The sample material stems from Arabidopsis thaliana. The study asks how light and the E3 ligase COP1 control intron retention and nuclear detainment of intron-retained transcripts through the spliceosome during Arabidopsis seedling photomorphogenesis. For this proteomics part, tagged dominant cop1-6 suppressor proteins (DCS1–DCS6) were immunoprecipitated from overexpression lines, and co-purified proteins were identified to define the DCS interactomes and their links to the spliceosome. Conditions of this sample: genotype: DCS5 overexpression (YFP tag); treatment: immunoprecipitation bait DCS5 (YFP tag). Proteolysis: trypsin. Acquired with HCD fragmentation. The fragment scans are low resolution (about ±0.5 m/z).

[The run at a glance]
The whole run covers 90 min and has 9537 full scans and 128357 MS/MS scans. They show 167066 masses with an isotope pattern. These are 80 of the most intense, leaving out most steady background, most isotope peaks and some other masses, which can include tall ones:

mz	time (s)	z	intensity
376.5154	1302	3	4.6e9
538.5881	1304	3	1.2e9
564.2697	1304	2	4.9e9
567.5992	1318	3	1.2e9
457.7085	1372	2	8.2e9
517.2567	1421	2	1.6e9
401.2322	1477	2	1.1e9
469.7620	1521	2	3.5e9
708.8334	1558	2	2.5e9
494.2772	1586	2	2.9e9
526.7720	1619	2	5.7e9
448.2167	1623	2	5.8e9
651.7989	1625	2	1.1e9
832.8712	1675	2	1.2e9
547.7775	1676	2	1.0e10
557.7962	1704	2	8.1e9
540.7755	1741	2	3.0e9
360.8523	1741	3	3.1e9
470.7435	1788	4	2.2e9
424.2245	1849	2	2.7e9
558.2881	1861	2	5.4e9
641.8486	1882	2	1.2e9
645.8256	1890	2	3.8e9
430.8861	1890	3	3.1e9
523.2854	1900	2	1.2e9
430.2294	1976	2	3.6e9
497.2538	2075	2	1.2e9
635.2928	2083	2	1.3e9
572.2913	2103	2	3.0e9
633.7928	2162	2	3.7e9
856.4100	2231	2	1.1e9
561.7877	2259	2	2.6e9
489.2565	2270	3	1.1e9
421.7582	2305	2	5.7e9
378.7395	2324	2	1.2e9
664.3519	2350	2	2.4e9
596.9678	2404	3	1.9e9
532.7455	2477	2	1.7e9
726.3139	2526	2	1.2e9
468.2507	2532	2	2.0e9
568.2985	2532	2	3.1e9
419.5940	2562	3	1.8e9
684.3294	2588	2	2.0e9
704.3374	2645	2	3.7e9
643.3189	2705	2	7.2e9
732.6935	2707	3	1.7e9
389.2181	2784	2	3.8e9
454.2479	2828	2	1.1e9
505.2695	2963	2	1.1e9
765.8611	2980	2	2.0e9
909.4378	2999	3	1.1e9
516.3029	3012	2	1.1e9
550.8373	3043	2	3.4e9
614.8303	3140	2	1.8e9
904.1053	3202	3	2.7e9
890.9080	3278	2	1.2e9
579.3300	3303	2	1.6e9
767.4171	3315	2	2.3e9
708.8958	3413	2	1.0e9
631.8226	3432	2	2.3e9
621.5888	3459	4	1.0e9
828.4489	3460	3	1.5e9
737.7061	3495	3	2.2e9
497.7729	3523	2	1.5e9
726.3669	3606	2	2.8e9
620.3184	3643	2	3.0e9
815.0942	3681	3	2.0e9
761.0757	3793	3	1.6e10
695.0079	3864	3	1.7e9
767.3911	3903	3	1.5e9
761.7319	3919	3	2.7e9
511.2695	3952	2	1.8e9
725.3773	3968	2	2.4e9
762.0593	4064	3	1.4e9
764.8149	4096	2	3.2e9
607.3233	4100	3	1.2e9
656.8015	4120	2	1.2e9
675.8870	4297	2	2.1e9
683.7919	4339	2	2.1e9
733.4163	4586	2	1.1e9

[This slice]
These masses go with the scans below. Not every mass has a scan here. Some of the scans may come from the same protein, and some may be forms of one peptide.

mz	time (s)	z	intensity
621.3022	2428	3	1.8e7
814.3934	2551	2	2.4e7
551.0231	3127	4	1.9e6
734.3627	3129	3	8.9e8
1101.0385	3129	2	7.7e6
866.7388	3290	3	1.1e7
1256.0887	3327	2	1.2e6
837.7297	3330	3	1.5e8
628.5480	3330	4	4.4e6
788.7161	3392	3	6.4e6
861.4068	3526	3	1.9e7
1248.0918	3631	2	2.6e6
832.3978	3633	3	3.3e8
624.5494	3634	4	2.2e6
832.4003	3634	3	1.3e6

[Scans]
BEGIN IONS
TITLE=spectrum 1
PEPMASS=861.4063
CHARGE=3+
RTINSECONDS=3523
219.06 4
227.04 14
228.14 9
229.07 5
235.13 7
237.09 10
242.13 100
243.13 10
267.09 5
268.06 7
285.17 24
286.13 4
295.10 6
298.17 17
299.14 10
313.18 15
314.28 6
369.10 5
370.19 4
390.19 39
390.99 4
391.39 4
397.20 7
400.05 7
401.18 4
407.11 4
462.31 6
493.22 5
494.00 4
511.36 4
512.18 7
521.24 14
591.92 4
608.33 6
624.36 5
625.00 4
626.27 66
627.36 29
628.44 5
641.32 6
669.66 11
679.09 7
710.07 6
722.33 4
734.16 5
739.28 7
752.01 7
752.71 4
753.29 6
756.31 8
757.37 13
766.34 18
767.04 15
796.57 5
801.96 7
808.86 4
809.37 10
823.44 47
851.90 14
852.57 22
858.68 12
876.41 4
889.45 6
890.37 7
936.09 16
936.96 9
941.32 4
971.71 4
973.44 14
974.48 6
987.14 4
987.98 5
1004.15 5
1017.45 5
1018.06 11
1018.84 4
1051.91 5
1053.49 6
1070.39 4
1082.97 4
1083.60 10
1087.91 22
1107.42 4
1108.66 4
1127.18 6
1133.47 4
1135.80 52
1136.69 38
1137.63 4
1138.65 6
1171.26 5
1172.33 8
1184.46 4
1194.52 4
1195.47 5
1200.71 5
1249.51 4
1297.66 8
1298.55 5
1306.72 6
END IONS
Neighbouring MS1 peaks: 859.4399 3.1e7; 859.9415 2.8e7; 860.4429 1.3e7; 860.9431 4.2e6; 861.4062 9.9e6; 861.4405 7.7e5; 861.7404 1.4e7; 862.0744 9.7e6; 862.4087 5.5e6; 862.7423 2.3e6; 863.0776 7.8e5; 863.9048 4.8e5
Potential peptides:
  AGLAPAEVDEDGKEINPHIPEYMS [99%]
Protein: Pre-mRNA-splicing factor SLU7-B (SMP2, O23174)
Annotation: 242.13: b3+, 626.27: y5+, 1135.80: y20++, 285.17: a4+, 313.18: b4+, 973.44: y8+, 237.09: y2+, 739.28: y6+, 400.05: y3+, 974.48: y8+ 13C, 1200.71: y10+, 876.41: y7+, 987.14: y17++, 219.06: y2-H2O+

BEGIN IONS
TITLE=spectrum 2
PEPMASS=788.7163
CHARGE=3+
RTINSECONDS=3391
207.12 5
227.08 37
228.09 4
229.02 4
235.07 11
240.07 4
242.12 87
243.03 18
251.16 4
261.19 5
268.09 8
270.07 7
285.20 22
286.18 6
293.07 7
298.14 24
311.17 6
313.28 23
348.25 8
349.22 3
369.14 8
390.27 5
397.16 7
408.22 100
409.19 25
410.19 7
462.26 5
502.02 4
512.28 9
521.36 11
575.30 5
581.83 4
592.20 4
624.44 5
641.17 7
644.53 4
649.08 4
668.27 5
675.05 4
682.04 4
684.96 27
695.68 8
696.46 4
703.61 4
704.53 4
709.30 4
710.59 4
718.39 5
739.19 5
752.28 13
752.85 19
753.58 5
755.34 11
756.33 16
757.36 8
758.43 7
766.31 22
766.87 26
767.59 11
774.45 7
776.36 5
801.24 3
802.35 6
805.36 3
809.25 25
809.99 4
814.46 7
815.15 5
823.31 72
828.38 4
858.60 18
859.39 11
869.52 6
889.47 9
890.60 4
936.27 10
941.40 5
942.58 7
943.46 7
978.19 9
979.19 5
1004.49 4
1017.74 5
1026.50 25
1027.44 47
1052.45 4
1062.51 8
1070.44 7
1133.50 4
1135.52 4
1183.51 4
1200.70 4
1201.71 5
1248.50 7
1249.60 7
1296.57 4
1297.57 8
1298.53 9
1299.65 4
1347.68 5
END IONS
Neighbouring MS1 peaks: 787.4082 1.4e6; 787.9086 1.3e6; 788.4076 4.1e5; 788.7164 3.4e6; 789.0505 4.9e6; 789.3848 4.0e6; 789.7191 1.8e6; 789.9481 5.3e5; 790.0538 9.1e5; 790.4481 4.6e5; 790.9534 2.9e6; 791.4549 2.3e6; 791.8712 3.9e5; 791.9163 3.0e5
Against scan 1, this peptide measures about 218.07 Da lighter. Recurring here: scan 1's b3+ and b4+. Moved by the same mass, divided by the ion's charge: that scan's y5+ to 408.22 (y3+ here), y6+ to 521.36 (y4+ here), y8+ to 755.34 (y6+ here), y20++ to 1026.50 (y18++ here).
Potential peptides:
  AGLAPAEVDEDGKEINPHIPEY [99%]
Protein: Pre-mRNA-splicing factor SLU7-B (SMP2, O23174)
Annotation: 408.22: y3+, 242.12: b3+, 1027.44: b20++, 684.96: y18+++, 409.19: y3+ 13C, 1026.50: y18++, 313.28: b4+, 285.20: a4+, 521.36: y4+, 755.34: y6+, 978.19: y17++, 942.58: y16++, 311.17: y2+, 649.08: y11++, 828.38: y14++, 1296.57: y11+, 709.30: b8+

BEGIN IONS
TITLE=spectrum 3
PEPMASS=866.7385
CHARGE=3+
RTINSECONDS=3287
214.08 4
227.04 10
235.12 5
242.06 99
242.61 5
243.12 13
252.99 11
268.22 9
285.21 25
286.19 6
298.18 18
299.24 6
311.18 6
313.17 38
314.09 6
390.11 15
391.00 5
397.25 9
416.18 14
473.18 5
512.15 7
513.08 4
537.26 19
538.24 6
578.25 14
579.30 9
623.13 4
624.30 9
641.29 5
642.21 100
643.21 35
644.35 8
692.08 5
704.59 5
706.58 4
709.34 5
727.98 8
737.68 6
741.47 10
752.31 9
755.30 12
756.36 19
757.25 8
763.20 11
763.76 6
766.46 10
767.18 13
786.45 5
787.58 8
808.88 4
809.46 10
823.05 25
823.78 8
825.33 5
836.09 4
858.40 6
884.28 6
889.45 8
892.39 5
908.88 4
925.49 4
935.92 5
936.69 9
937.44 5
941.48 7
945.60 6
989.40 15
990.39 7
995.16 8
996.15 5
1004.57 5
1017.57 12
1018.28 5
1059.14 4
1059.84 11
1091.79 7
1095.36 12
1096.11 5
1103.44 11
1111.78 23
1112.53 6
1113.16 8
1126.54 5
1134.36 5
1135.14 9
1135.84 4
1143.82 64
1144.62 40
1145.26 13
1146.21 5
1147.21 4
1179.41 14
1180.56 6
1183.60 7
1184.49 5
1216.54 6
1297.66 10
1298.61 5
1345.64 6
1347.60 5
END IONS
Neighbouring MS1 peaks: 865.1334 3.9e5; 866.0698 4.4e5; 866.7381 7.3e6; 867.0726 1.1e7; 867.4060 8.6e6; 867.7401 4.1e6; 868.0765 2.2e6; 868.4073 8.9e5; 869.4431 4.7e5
Compared with scan 1, this peptide measures about 16.00 Da heavier. Shared peaks include scan 1's b3+ and b4+. Shifted by that mass: scan 1's y2+ to 252.99, y3+ to 416.18, y5+ to 642.21, y6+ to 755.30, y7+ to 892.39.
Potential peptides:
  AGLAPAEVDEDGKEINPHIPEYM[+15.9949]S [99%]
Protein: Pre-mRNA-splicing factor SLU7-B (SMP2, O23174)
Annotation: 642.21: y5+, 242.06: b3+, 1143.82: y20++, 313.17: b4+, 643.21: y5+ 13C, 285.21: a4+, 989.40: y8+, 416.18: y3+, 1179.41: y21++, 755.30: y6+, 1095.36: y19++, 1103.44: y9+, 1059.84: y18++, 252.99: y2+, 624.30: y5-H2O+, 995.16: y17++, 990.39: y8+ 13C, 945.60: y16++, 1345.64: y11+, 1216.54: y10+, 892.39: y7+, 709.34: b8+, 235.12: y2-H2O+, 214.08: a3+

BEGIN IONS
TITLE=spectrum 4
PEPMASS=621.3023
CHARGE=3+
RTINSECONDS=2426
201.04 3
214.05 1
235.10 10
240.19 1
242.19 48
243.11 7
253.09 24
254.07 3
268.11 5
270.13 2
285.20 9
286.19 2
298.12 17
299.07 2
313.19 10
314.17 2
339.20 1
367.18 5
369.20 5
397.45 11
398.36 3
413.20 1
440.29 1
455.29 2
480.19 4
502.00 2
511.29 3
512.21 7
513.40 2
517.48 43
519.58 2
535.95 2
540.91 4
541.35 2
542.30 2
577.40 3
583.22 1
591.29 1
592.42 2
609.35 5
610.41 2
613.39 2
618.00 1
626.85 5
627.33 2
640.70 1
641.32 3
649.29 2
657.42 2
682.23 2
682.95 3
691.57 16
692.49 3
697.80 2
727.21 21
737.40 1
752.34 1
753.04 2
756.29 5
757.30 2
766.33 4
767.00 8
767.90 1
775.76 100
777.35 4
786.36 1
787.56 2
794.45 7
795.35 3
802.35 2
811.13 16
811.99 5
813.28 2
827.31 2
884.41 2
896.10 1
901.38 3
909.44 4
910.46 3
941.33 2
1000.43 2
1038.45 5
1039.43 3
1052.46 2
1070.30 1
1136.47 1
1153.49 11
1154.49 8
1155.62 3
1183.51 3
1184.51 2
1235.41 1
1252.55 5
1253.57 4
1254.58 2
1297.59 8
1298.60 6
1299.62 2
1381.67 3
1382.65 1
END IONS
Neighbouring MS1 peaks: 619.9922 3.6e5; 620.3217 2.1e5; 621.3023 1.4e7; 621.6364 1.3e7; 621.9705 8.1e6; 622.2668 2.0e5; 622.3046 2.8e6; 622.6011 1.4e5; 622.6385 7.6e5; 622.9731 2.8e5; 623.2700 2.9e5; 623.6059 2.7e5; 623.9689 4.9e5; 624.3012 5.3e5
Relative to scan 2, this peptide measures about 502.24 Da lighter. Recurring here: scan 2's b3+ and b4+. Shifted by that mass, divided by the ion's charge: that scan's y6+ to 253.09 (y2+ here), y11+ to 794.45 (y7+ here), y14++ to 577.40 (y10++ here), y16++ to 691.57 (y12++ here), y17++ to 727.21 (y13++ here).
Potential peptides:
  AGLAPAEVDEDGKEINPH [99%]
Protein: Pre-mRNA-splicing factor SLU7-B (SMP2, O23174) (or a close relative)
Annotation: 775.76: y14++, 242.19: b3+, 517.48: y14+++, 253.09: y2+, 727.21: y13++, 691.57: y12++, 811.13: y15++, 1153.49: y10+, 313.19: b4+, 235.10: y2-H2O+, 285.20: a4+, 1154.49: y10+ 13C, 794.45: y7+, 1252.55: y11+, 626.85: y11++, 369.20: y6++, 367.18: y3+, 1038.45: y9+, 609.35: y5+, 777.35: y7-NH3+, 909.44: y8+, 480.19: y4+, 1039.43: y9+ 13C, 1381.67: y12+, 795.35: y7+ 13C, 577.40: y10++, 910.46: y8+ 13C

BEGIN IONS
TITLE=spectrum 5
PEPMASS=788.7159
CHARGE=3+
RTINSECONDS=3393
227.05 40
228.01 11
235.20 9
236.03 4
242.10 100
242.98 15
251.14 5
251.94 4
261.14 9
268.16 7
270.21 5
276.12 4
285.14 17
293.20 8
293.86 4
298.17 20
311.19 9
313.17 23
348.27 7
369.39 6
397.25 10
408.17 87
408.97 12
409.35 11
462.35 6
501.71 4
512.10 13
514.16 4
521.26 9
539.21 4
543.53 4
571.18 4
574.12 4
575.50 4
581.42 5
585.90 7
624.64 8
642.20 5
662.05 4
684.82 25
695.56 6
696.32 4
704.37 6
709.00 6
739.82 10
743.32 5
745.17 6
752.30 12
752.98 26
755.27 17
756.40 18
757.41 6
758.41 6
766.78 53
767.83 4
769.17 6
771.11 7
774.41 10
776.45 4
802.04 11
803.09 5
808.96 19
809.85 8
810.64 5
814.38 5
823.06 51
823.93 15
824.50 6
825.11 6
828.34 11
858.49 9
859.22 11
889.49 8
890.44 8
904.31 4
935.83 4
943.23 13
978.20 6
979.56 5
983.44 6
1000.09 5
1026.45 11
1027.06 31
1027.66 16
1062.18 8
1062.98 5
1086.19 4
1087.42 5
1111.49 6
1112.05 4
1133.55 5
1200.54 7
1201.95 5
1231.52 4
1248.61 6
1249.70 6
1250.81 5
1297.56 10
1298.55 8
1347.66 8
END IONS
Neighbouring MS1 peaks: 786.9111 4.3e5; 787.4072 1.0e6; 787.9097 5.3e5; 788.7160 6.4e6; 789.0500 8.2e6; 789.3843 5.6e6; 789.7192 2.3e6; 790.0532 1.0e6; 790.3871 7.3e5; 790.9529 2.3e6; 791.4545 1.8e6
The same precursor as scan 2 and at about the same time. The peaks in common include scan 2's b20++, y2+, y3+, y4+, y6+, y14++, y18++ and y18+++.
Potential peptides:
  AGLAPAEVDEDGKEINPHIPEY [75%]
  something unlisted [25%]
Protein: Pre-mRNA-splicing factor SLU7-B (SMP2, O23174), if the peptide is right
Annotation: 242.10: b3+, 408.17: y3+, 684.82: y18+++, 313.17: b4+, 755.27: y6+, 285.14: a4+, 1027.66: b20++, 408.97: y3+ 13C, 1026.45: y18++, 828.34: y14++, 739.82: b15-NH3++ or b15-H2O++, 521.26: y4+, 311.19: y2+, 824.50: b9+, 1111.49: y9+

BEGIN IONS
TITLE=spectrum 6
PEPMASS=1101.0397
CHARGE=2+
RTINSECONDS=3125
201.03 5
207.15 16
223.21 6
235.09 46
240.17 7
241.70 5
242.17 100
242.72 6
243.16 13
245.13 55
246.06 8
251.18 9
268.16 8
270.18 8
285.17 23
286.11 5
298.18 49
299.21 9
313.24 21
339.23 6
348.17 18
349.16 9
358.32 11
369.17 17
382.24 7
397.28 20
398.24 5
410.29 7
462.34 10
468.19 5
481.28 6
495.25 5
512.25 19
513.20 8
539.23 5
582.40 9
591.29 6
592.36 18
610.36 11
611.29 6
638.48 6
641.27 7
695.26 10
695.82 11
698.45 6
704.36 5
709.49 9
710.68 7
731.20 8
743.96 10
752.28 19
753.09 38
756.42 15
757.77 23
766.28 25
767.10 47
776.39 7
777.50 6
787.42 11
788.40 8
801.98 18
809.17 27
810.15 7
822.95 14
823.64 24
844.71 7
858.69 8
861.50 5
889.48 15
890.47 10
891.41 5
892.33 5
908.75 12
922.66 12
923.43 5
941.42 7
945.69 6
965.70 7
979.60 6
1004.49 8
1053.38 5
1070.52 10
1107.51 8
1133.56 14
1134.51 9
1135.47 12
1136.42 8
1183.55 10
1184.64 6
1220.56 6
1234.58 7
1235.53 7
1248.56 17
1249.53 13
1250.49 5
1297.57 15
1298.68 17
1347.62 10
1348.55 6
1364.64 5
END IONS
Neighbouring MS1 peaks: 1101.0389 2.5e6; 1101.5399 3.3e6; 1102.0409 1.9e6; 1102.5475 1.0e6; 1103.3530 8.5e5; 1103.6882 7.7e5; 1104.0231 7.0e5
Against scan 2, this peptide measures about 163.06 Da lighter. Recurring here: that scan's b3+, b4+ and b8+. Shifted by that mass: scan 2's y3+ to 245.13 (y2+ here), y4+ to 358.32 (y3+ here), y11+ to 1133.56 (y10+ here).
Potential peptides:
  AGLAPAEVDEDGKEINPHIPE [99%]
Protein: Pre-mRNA-splicing factor SLU7-B (SMP2, O23174)
Annotation: 242.17: b3+, 245.13: y2+, 285.17: a4+, 313.24: b4+, 592.36: y5+ or b7-H2O+, 1248.56: y11+, 1133.56: y10+, 1249.53: y11+ 13C, 922.66: b18++, 610.36: b7+, 358.32: y3+, 582.40: a7+, 709.49: b8+, 1134.51: y10+ 13C, 1107.51: b12-H2O+, 410.29: b5+, 382.24: a5+, 481.28: b6+, 611.29: b7+ 13C, 1364.64: b14-H2O+, 495.25: y4+

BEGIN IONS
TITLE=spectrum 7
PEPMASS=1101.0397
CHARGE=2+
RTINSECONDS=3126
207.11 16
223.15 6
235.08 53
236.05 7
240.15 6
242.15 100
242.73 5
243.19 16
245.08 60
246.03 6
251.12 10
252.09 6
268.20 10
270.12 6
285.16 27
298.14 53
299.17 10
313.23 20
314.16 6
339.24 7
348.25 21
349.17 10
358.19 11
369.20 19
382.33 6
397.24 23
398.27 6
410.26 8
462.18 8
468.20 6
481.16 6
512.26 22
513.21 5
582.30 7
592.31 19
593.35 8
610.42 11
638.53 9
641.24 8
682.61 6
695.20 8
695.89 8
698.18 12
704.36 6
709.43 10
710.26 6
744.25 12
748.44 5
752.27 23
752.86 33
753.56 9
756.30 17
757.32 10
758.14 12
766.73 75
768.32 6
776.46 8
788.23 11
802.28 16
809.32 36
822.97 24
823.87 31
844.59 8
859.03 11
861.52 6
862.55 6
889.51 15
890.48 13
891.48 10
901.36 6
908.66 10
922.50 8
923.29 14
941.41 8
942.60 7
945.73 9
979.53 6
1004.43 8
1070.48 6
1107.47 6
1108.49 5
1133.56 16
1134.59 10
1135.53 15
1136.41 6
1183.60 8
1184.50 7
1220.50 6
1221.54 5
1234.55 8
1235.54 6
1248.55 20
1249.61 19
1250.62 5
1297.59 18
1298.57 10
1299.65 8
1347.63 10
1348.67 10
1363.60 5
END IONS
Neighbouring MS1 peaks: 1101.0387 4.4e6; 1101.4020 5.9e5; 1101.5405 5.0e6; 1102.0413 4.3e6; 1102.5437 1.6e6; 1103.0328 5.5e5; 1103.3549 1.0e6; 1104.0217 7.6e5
The same precursor as scan 6 and at about the same time. The peaks in common include scan 6's b5+, b6+, b7+, b8+, y2+, y3+, y10+ and y11+.
Potential peptides:
  AGLAPAEVDEDGKEINPHIPE [99%]
Protein: Pre-mRNA-splicing factor SLU7-B (SMP2, O23174)
Annotation: 242.15: b3+, 245.08: y2+, 285.16: a4+, 1248.55: y11+, 313.23: b4+, 1249.61: y11+ 13C, 592.31: y5+ or b7-H2O+, 1133.56: y10+, 610.42: b7+, 358.19: y3+, 1134.59: y10+ 13C, 709.43: b8+, 410.26: b5+, 582.30: a7+, 1107.47: b12-H2O+, 481.16: b6+, 382.33: a5+, 710.26: b8+ 13C

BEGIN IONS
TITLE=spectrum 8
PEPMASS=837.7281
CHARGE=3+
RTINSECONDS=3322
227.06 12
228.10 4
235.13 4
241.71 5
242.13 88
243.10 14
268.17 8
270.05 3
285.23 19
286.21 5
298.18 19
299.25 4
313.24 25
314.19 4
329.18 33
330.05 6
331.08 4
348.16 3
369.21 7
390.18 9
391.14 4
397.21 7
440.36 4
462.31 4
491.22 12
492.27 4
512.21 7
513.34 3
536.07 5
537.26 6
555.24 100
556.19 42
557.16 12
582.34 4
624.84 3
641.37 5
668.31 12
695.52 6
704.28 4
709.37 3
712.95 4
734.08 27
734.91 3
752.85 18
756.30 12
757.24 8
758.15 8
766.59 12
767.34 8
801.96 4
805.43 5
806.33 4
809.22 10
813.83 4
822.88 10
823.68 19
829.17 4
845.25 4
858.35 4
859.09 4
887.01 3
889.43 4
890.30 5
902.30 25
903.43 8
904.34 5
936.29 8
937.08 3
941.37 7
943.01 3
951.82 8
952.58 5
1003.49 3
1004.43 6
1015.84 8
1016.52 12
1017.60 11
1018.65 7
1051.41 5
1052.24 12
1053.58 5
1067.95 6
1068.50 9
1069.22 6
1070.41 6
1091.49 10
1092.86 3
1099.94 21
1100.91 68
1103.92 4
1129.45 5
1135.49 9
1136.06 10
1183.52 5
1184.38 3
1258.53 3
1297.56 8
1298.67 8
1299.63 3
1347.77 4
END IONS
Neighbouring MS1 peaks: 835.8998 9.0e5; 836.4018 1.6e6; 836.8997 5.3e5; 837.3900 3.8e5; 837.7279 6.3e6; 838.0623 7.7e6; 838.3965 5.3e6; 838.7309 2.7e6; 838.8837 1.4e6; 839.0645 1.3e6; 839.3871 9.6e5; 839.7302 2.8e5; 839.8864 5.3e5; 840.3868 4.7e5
Compared with scan 3, the neutral mass is about 87.03 Da lighter. Shared peaks include scan 3's b3+, b4+ and b8+. Shifted by that mass: that scan's y3+ to 329.18 (y2+ here), y5+ to 555.24 (y4+ here), y6+ to 668.31 (y5+ here), y9+ to 1016.52 (y8+ here), y11+ to 1258.53 (y10+ here).
Potential peptides:
  AGLAPAEVDEDGKEINPHIPEYM[+15.9949] [99%]
Protein: Pre-mRNA-splicing factor SLU7-B (SMP2, O23174)
Annotation: 555.24: y4+, 242.13: b3+, 556.19: y4+ 13C, 329.18: y2+, 734.08: y19+++, 313.24: b4+, 902.30: y7+ or y15++, 1099.94: y19++, 285.23: a4+, 1016.52: y8+, 668.31: y5+, 1068.50: b11+, 1135.49: y20++, 1015.84: y17++, 951.82: y16++, 537.26: y4-H2O+, 1258.53: y10+, 709.37: b8+

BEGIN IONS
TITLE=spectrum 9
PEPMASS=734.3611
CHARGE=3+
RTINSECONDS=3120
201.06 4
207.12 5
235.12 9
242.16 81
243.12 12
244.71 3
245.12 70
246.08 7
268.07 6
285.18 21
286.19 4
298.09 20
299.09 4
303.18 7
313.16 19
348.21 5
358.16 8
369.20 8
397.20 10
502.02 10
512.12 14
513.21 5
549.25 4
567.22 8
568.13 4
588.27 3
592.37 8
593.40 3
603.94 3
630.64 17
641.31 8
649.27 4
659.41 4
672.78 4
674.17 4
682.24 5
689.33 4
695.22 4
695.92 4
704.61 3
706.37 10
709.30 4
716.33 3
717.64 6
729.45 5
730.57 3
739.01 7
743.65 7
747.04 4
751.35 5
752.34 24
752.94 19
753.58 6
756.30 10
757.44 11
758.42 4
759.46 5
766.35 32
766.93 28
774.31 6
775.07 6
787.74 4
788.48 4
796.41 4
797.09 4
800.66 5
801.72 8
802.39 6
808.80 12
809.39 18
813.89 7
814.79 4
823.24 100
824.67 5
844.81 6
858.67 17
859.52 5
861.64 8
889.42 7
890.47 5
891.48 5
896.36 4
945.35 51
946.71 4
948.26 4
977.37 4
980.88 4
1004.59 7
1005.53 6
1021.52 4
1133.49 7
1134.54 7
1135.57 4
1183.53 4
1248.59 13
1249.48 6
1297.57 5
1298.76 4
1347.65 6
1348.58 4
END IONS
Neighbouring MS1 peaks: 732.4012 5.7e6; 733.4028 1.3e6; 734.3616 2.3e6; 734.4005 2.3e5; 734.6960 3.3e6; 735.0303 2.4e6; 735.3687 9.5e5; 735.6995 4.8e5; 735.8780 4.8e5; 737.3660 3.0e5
Same neutral mass as scan 6, at another charge and at about the same time. Recurring here: scan 6's b3+, b4+, b8+, y2+, y3+ and y11+.
Potential peptides:
  AGLAPAEVDEDGKEINPHIPE [99%]
Protein: Pre-mRNA-splicing factor SLU7-B (SMP2, O23174)
Annotation: 242.16: b3+, 245.12: y2+, 945.35: y17++, 285.18: a4+, 313.16: b4+, 630.64: y17+++, 1248.59: y11+, 706.37: y6+, 567.22: y10++, 358.16: y3+, 802.39: y7-NH3+, 1249.48: y11+ 13C, 747.04: y13++, 709.30: b8+

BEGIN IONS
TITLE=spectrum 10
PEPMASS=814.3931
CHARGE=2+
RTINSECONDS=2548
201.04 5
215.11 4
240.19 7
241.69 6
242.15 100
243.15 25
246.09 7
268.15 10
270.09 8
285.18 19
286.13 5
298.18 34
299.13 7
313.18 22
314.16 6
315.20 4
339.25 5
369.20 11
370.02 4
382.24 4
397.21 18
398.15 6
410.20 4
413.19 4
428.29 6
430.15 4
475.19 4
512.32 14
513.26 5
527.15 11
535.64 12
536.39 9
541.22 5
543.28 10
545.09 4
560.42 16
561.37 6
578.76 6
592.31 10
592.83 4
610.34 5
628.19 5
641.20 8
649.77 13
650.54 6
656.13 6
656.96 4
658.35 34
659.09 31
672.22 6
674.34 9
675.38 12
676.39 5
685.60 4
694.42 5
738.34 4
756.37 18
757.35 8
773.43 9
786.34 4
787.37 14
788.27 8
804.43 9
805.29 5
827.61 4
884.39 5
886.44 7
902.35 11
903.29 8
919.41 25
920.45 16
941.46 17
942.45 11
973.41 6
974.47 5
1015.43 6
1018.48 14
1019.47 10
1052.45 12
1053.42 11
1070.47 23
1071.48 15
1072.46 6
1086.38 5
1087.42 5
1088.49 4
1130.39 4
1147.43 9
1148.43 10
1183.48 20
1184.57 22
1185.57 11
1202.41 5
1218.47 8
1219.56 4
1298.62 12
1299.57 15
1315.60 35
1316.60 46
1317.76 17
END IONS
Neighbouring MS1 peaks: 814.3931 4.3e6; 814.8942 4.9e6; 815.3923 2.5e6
Against scan 4, this peptide measures about 234.11 Da lighter. Shared peaks include that scan's b3+ and b4+. Shifted by that mass: that scan's y4+ to 246.09 (y2+ here), y7+ to 560.42 (y5+ here), y8+ to 675.38 (y6+ here), y9+ to 804.43 (y7+ here), y10+ to 919.41 (y8+ here).
Potential peptides:
  AGLAPAEVDEDGKEIN [99%]
Protein: Pre-mRNA-splicing factor SLU7-B (SMP2, O23174) (or a close relative)
Annotation: 242.15: b3+, 1315.60: y12+, 658.35: y12++ or y6-NH3+, 919.41: y8+, 313.18: b4+, 285.18: a4+, 560.42: y5+, 920.45: y8+ 13C, 787.37: y7-NH3+, 1018.48: y9+, 1298.62: y12-NH3+, 675.38: y6+, 902.35: y8-NH3+, 1019.47: y9+ 13C, 543.28: y5-NH3+, 592.31: b7-H2O+, 1147.43: y10+, 804.43: y7+, 788.27: y7-NH3+ 13C, 1218.47: y11+, 903.29: y8-NH3+ 13C, 246.09: y2+, 561.37: y5+ 13C, 676.39: y6+ 13C, 610.34: b7+, 805.29: y7+ 13C, 786.34: y7-H2O+, 1219.56: y11+ 13C, 410.20: b5+, 382.24: a5+, 1130.39: y10-NH3+

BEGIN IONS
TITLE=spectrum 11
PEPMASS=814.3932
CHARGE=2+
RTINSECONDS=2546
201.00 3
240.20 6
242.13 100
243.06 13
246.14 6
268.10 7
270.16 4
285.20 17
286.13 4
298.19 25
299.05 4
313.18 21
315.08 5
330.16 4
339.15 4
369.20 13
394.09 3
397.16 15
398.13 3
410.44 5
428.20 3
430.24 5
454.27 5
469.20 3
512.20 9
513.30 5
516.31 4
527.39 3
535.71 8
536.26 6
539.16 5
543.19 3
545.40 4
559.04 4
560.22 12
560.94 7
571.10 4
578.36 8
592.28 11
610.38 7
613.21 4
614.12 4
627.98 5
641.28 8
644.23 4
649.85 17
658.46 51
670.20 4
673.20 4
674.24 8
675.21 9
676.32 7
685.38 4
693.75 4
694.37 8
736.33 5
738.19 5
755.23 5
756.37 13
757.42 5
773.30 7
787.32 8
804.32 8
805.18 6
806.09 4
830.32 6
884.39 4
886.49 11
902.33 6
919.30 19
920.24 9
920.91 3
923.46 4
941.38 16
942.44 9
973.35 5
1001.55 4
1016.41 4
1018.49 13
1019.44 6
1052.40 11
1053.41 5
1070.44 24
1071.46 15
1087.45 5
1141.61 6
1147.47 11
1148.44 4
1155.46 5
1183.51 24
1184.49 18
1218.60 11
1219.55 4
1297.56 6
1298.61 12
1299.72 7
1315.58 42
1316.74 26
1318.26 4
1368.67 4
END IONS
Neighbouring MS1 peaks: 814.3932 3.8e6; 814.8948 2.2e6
Same precursor as scan 10 and at about the same time. The peaks in common include that scan's y5+, y6+, y7+, y8+, y9+, y10+, y11+ and y12+.
Potential peptides:
  AGLAPAEVDEDGKEIN [99%]
Protein: Pre-mRNA-splicing factor SLU7-B (SMP2, O23174) (or a close relative)
Annotation: 242.13: b3+, 658.46: y12++, 1315.58: y12+, 1316.74: y12+ 13C, 313.18: b4+, 919.30: y8+, 285.20: a4+, 1018.49: y9+, 1298.61: y12-NH3+, 560.22: y5+, 1147.47: y10+, 592.28: b7-H2O+, 1218.60: y11+, 675.21: y6+, 920.24: y8+ 13C, 804.32: y7+, 787.32: y7-NH3+, 1299.72: y12-NH3+ 13C, 610.38: b7+, 1019.44: y9+ 13C, 1297.56: y12-H2O+, 902.33: y8-NH3+, 246.14: y2+, 1219.55: y11+ 13C, 693.75: y13++, 1148.44: y10+ 13C, 1368.67: y13-H2O+

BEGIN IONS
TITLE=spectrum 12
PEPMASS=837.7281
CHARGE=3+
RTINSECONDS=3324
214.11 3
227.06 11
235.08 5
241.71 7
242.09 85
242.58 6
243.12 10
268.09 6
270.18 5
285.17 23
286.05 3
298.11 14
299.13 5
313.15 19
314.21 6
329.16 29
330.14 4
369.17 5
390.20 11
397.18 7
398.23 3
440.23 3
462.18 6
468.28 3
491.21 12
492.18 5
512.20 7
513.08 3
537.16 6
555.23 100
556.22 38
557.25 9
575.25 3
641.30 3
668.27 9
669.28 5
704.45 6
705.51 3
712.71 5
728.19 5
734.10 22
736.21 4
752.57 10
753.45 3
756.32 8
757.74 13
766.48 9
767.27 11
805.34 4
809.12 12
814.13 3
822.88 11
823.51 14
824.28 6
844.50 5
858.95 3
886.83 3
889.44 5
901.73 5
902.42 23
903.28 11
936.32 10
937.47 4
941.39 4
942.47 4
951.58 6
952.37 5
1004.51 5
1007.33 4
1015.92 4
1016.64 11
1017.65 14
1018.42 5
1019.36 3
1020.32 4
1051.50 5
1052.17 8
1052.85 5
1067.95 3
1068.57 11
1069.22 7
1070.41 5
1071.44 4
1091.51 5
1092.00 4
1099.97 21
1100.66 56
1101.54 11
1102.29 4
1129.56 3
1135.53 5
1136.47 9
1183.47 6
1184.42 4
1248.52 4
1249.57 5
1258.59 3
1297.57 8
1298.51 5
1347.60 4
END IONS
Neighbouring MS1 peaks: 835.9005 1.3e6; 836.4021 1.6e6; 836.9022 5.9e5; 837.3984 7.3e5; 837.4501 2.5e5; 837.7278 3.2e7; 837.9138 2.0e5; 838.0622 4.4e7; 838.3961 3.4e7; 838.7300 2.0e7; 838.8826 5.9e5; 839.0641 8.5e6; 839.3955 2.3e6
Same precursor as scan 8 and at about the same time. Shared peaks include that scan's y2+, y4+, y5+, y10+, y16++, y19++, y19+++ and y20++.
Potential peptides:
  AGLAPAEVDEDGKEINPHIPEYM[+15.9949] [99%]
Protein: Pre-mRNA-splicing factor SLU7-B (SMP2, O23174)
Annotation: 555.23: y4+, 242.09: b3+, 556.22: y4+ 13C, 329.16: y2+, 902.42: y7+, 285.17: a4+, 734.10: y19+++, 1099.97: y19++, 313.15: b4+, 757.74: y20+++, 1068.57: b11+, 903.28: y7+ 13C, 668.27: y5+, 951.58: y16++, 1135.53: y20++, 844.50: y14++, 1051.50: y18++, 1129.56: y9+, 214.11: a3+, 1258.59: y10+

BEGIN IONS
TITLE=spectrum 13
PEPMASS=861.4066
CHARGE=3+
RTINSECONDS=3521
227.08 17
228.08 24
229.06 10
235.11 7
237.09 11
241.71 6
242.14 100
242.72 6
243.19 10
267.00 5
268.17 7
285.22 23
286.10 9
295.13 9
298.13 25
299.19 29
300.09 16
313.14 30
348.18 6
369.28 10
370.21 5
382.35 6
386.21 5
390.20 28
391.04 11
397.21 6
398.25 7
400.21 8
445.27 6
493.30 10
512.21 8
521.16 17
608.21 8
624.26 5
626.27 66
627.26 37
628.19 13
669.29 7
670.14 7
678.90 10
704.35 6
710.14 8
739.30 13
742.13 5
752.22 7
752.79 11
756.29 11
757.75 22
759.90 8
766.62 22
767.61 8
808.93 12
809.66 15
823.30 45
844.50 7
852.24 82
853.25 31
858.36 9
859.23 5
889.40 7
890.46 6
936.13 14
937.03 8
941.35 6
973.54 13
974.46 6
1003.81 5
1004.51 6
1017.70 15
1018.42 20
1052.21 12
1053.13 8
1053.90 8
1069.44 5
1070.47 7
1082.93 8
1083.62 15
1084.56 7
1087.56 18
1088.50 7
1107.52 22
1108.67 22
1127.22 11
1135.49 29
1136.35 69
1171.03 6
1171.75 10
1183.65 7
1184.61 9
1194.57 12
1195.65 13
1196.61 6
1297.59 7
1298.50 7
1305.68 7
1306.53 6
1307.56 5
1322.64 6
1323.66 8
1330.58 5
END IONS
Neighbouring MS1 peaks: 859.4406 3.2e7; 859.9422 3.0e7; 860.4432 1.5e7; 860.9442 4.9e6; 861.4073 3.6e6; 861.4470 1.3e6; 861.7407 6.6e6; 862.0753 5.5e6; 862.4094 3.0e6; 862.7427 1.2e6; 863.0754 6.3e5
The same precursor as scan 1 and at about the same time. Recurring here: scan 1's b3+, b4+, y2+, y3+, y5+, y6+, y8+ and y20++.
Potential peptides:
  AGLAPAEVDEDGKEINPHIPEYMS [90%]
Protein: Pre-mRNA-splicing factor SLU7-B (SMP2, O23174)
Annotation: 242.14: b3+, 626.27: y5+, 313.14: b4+, 1135.49: y20++, 285.22: a4+, 1107.52: b12-H2O+, 757.75: y13++ or y20+++, 1087.56: y9+, 973.54: y8+, 739.30: y6+, 237.09: y2+, 295.13: b4-H2O+, 858.36: y7-H2O+, 608.21: y5-H2O+, 400.21: y3+, 1088.50: y9+ 13C, 1070.47: y9-NH3+, 1183.65: y10-NH3+, 974.46: y8+ 13C, 1171.03: y21++, 1069.44: y9-H2O+, 859.23: y7-H2O+ 13C

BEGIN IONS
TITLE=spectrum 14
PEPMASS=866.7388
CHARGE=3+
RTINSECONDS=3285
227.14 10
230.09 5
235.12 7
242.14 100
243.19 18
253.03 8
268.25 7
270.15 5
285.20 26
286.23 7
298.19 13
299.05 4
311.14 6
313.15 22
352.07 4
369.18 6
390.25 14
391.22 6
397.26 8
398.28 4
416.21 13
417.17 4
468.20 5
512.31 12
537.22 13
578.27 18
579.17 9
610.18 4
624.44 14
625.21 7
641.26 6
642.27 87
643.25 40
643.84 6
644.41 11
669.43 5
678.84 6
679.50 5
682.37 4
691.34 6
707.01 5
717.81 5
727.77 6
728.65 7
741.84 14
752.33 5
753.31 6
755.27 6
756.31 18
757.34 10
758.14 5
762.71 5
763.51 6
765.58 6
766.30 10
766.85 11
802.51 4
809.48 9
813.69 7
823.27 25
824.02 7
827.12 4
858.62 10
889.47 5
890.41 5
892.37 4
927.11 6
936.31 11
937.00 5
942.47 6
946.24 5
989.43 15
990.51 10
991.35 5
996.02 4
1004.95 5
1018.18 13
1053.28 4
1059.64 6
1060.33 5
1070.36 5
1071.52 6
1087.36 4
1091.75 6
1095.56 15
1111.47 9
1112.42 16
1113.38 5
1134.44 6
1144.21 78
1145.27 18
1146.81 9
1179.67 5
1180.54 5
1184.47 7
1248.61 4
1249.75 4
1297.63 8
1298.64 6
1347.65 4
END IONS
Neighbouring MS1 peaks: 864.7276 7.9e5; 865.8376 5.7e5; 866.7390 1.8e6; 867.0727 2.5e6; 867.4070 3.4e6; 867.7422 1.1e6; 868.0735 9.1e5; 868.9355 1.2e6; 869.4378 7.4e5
The same precursor as scan 3 and at about the same time. The peaks in common include that scan's b4+, y2+, y3+, y5+, y6+, y7+, y8+ and y18++.
Potential peptides:
  AGLAPAEVDEDGKEINPHIPEYM[+15.9949]S [99%]
Protein: Pre-mRNA-splicing factor SLU7-B (SMP2, O23174)
Annotation: 242.14: b3+, 642.27: y5+, 643.25: y5+ 13C, 285.20: a4+, 823.27: y14++, 313.15: b4+, 989.43: y8+, 416.21: y3+, 766.30: y13++, 990.51: y8+ 13C, 253.03: y2+, 1059.64: y18++, 755.27: y6+, 691.34: b8-H2O+, 892.37: y7+, 417.17: y3+ 13C

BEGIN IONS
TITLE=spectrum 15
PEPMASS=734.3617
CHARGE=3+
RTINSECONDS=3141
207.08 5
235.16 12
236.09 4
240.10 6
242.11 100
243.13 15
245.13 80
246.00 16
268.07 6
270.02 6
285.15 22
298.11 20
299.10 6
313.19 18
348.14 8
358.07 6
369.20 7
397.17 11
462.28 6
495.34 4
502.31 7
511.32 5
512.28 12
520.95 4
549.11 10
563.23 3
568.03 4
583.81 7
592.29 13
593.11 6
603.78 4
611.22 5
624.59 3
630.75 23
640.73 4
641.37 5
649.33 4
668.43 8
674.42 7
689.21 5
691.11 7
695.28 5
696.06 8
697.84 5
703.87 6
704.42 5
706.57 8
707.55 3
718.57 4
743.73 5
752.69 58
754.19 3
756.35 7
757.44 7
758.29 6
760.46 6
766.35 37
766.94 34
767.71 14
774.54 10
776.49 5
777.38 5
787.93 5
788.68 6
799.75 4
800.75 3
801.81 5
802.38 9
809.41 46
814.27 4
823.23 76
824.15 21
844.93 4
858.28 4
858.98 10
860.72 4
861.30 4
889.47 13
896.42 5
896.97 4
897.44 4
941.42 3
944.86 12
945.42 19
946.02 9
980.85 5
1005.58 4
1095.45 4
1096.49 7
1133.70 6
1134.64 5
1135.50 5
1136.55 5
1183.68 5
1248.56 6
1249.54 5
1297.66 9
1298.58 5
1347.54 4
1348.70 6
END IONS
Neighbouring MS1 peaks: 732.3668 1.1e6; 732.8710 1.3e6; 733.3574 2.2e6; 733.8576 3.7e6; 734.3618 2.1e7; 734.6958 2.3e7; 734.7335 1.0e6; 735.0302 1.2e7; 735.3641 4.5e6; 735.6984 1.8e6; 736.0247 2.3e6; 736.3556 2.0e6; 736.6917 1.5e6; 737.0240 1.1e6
The same neutral mass as scan 6, at another charge and at about the same time. The peaks in common include that scan's b3+, b4+, y2+, y4+, y10+ and y11+.
Potential peptides:
  AGLAPAEVDEDGKEINPHIPE [99%]
Protein: Pre-mRNA-splicing factor SLU7-B (SMP2, O23174)
Annotation: 242.11: b3+, 245.13: y2+, 285.15: a4+, 945.42: y17++, 313.19: b4+, 592.29: y5+, 802.38: y7-NH3+, 593.11: y5+ 13C, 1248.56: y11+, 1133.70: y10+, 1249.54: y11+ 13C, 1134.64: y10+ 13C, 896.42: y16++, 495.34: y4+, 563.23: b12++

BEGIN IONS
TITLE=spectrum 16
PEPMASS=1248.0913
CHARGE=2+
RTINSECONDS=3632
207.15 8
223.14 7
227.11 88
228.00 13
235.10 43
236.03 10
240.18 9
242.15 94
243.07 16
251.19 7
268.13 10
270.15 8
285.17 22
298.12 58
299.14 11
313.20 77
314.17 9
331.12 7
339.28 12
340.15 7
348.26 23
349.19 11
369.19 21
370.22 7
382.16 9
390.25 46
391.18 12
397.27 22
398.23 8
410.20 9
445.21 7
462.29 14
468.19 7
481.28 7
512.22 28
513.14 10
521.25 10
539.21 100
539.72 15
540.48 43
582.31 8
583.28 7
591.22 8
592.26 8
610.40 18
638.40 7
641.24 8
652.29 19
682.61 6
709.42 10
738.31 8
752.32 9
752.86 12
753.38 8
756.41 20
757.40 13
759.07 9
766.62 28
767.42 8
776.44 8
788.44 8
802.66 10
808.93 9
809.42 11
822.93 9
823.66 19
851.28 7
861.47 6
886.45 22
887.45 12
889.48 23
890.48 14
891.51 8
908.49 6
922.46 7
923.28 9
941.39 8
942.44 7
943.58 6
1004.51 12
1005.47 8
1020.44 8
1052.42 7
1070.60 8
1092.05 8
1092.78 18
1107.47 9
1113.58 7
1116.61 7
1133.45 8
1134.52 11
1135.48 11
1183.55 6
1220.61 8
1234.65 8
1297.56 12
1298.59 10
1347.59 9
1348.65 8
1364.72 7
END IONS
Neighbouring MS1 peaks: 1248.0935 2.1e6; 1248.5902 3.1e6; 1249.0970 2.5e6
Relative to scan 8, the neutral mass is about 15.99 Da lighter. Shared peaks include that scan's b3+ and b8+. Moved by the same mass: scan 8's y4+ to 539.21, y5+ to 652.29.
Potential peptides:
  AGLAPAEVDEDGKEINPHIPEYM [99%]
Protein: Pre-mRNA-splicing factor SLU7-B (SMP2, O23174)
Annotation: 539.21: y4+, 242.15: b3+, 313.20: b4+ or y2+, 285.17: a4+, 886.45: y7+, 652.29: y5+, 610.40: b7+, 887.45: y7+ 13C, 521.25: y4-H2O+, 709.42: b8+, 1107.47: b12-H2O+, 382.16: a5+, 410.20: b5+, 582.31: a7+, 592.26: b7-H2O+, 1113.58: y9+, 1364.72: b14-H2O+, 481.28: b6+

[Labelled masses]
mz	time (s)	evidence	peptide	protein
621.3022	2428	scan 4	AGLAPAEVDEDGKEINPH	SMP2 (or a close relative)
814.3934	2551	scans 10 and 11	AGLAPAEVDEDGKEIN	SMP2 (or a close relative)
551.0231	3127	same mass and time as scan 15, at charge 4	AGLAPAEVDEDGKEINPHIPE	SMP2
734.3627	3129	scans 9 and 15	AGLAPAEVDEDGKEINPHIPE	SMP2
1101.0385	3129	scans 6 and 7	AGLAPAEVDEDGKEINPHIPE	SMP2
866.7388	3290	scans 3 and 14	AGLAPAEVDEDGKEINPHIPEYM[+15.9949]S	SMP2
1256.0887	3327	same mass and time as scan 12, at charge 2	AGLAPAEVDEDGKEINPHIPEYM[+15.9949]	SMP2
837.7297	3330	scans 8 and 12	AGLAPAEVDEDGKEINPHIPEYM[+15.9949]	SMP2
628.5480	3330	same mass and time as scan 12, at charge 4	AGLAPAEVDEDGKEINPHIPEYM[+15.9949]	SMP2
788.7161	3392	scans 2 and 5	AGLAPAEVDEDGKEINPHIPEY	SMP2
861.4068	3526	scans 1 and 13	AGLAPAEVDEDGKEINPHIPEYMS	SMP2
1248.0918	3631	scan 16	AGLAPAEVDEDGKEINPHIPEYM	SMP2
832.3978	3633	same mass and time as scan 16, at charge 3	AGLAPAEVDEDGKEINPHIPEYM	SMP2
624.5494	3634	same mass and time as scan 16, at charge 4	AGLAPAEVDEDGKEINPHIPEYM	SMP2
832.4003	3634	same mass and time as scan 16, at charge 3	AGLAPAEVDEDGKEINPHIPEYM	SMP2

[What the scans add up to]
- Scans 1, 2, 3, 4, 6, 7, 8, 9, 10, 11, 12, 13, 14, 15 and 16: 6 peptides of Pre-mRNA-splicing factor SLU7-B (SMP2, O23174). These scans cover residues 26-49 of its 536 residues. 2 of the peptides could also come from a close relative. Scan 5 may belong here too.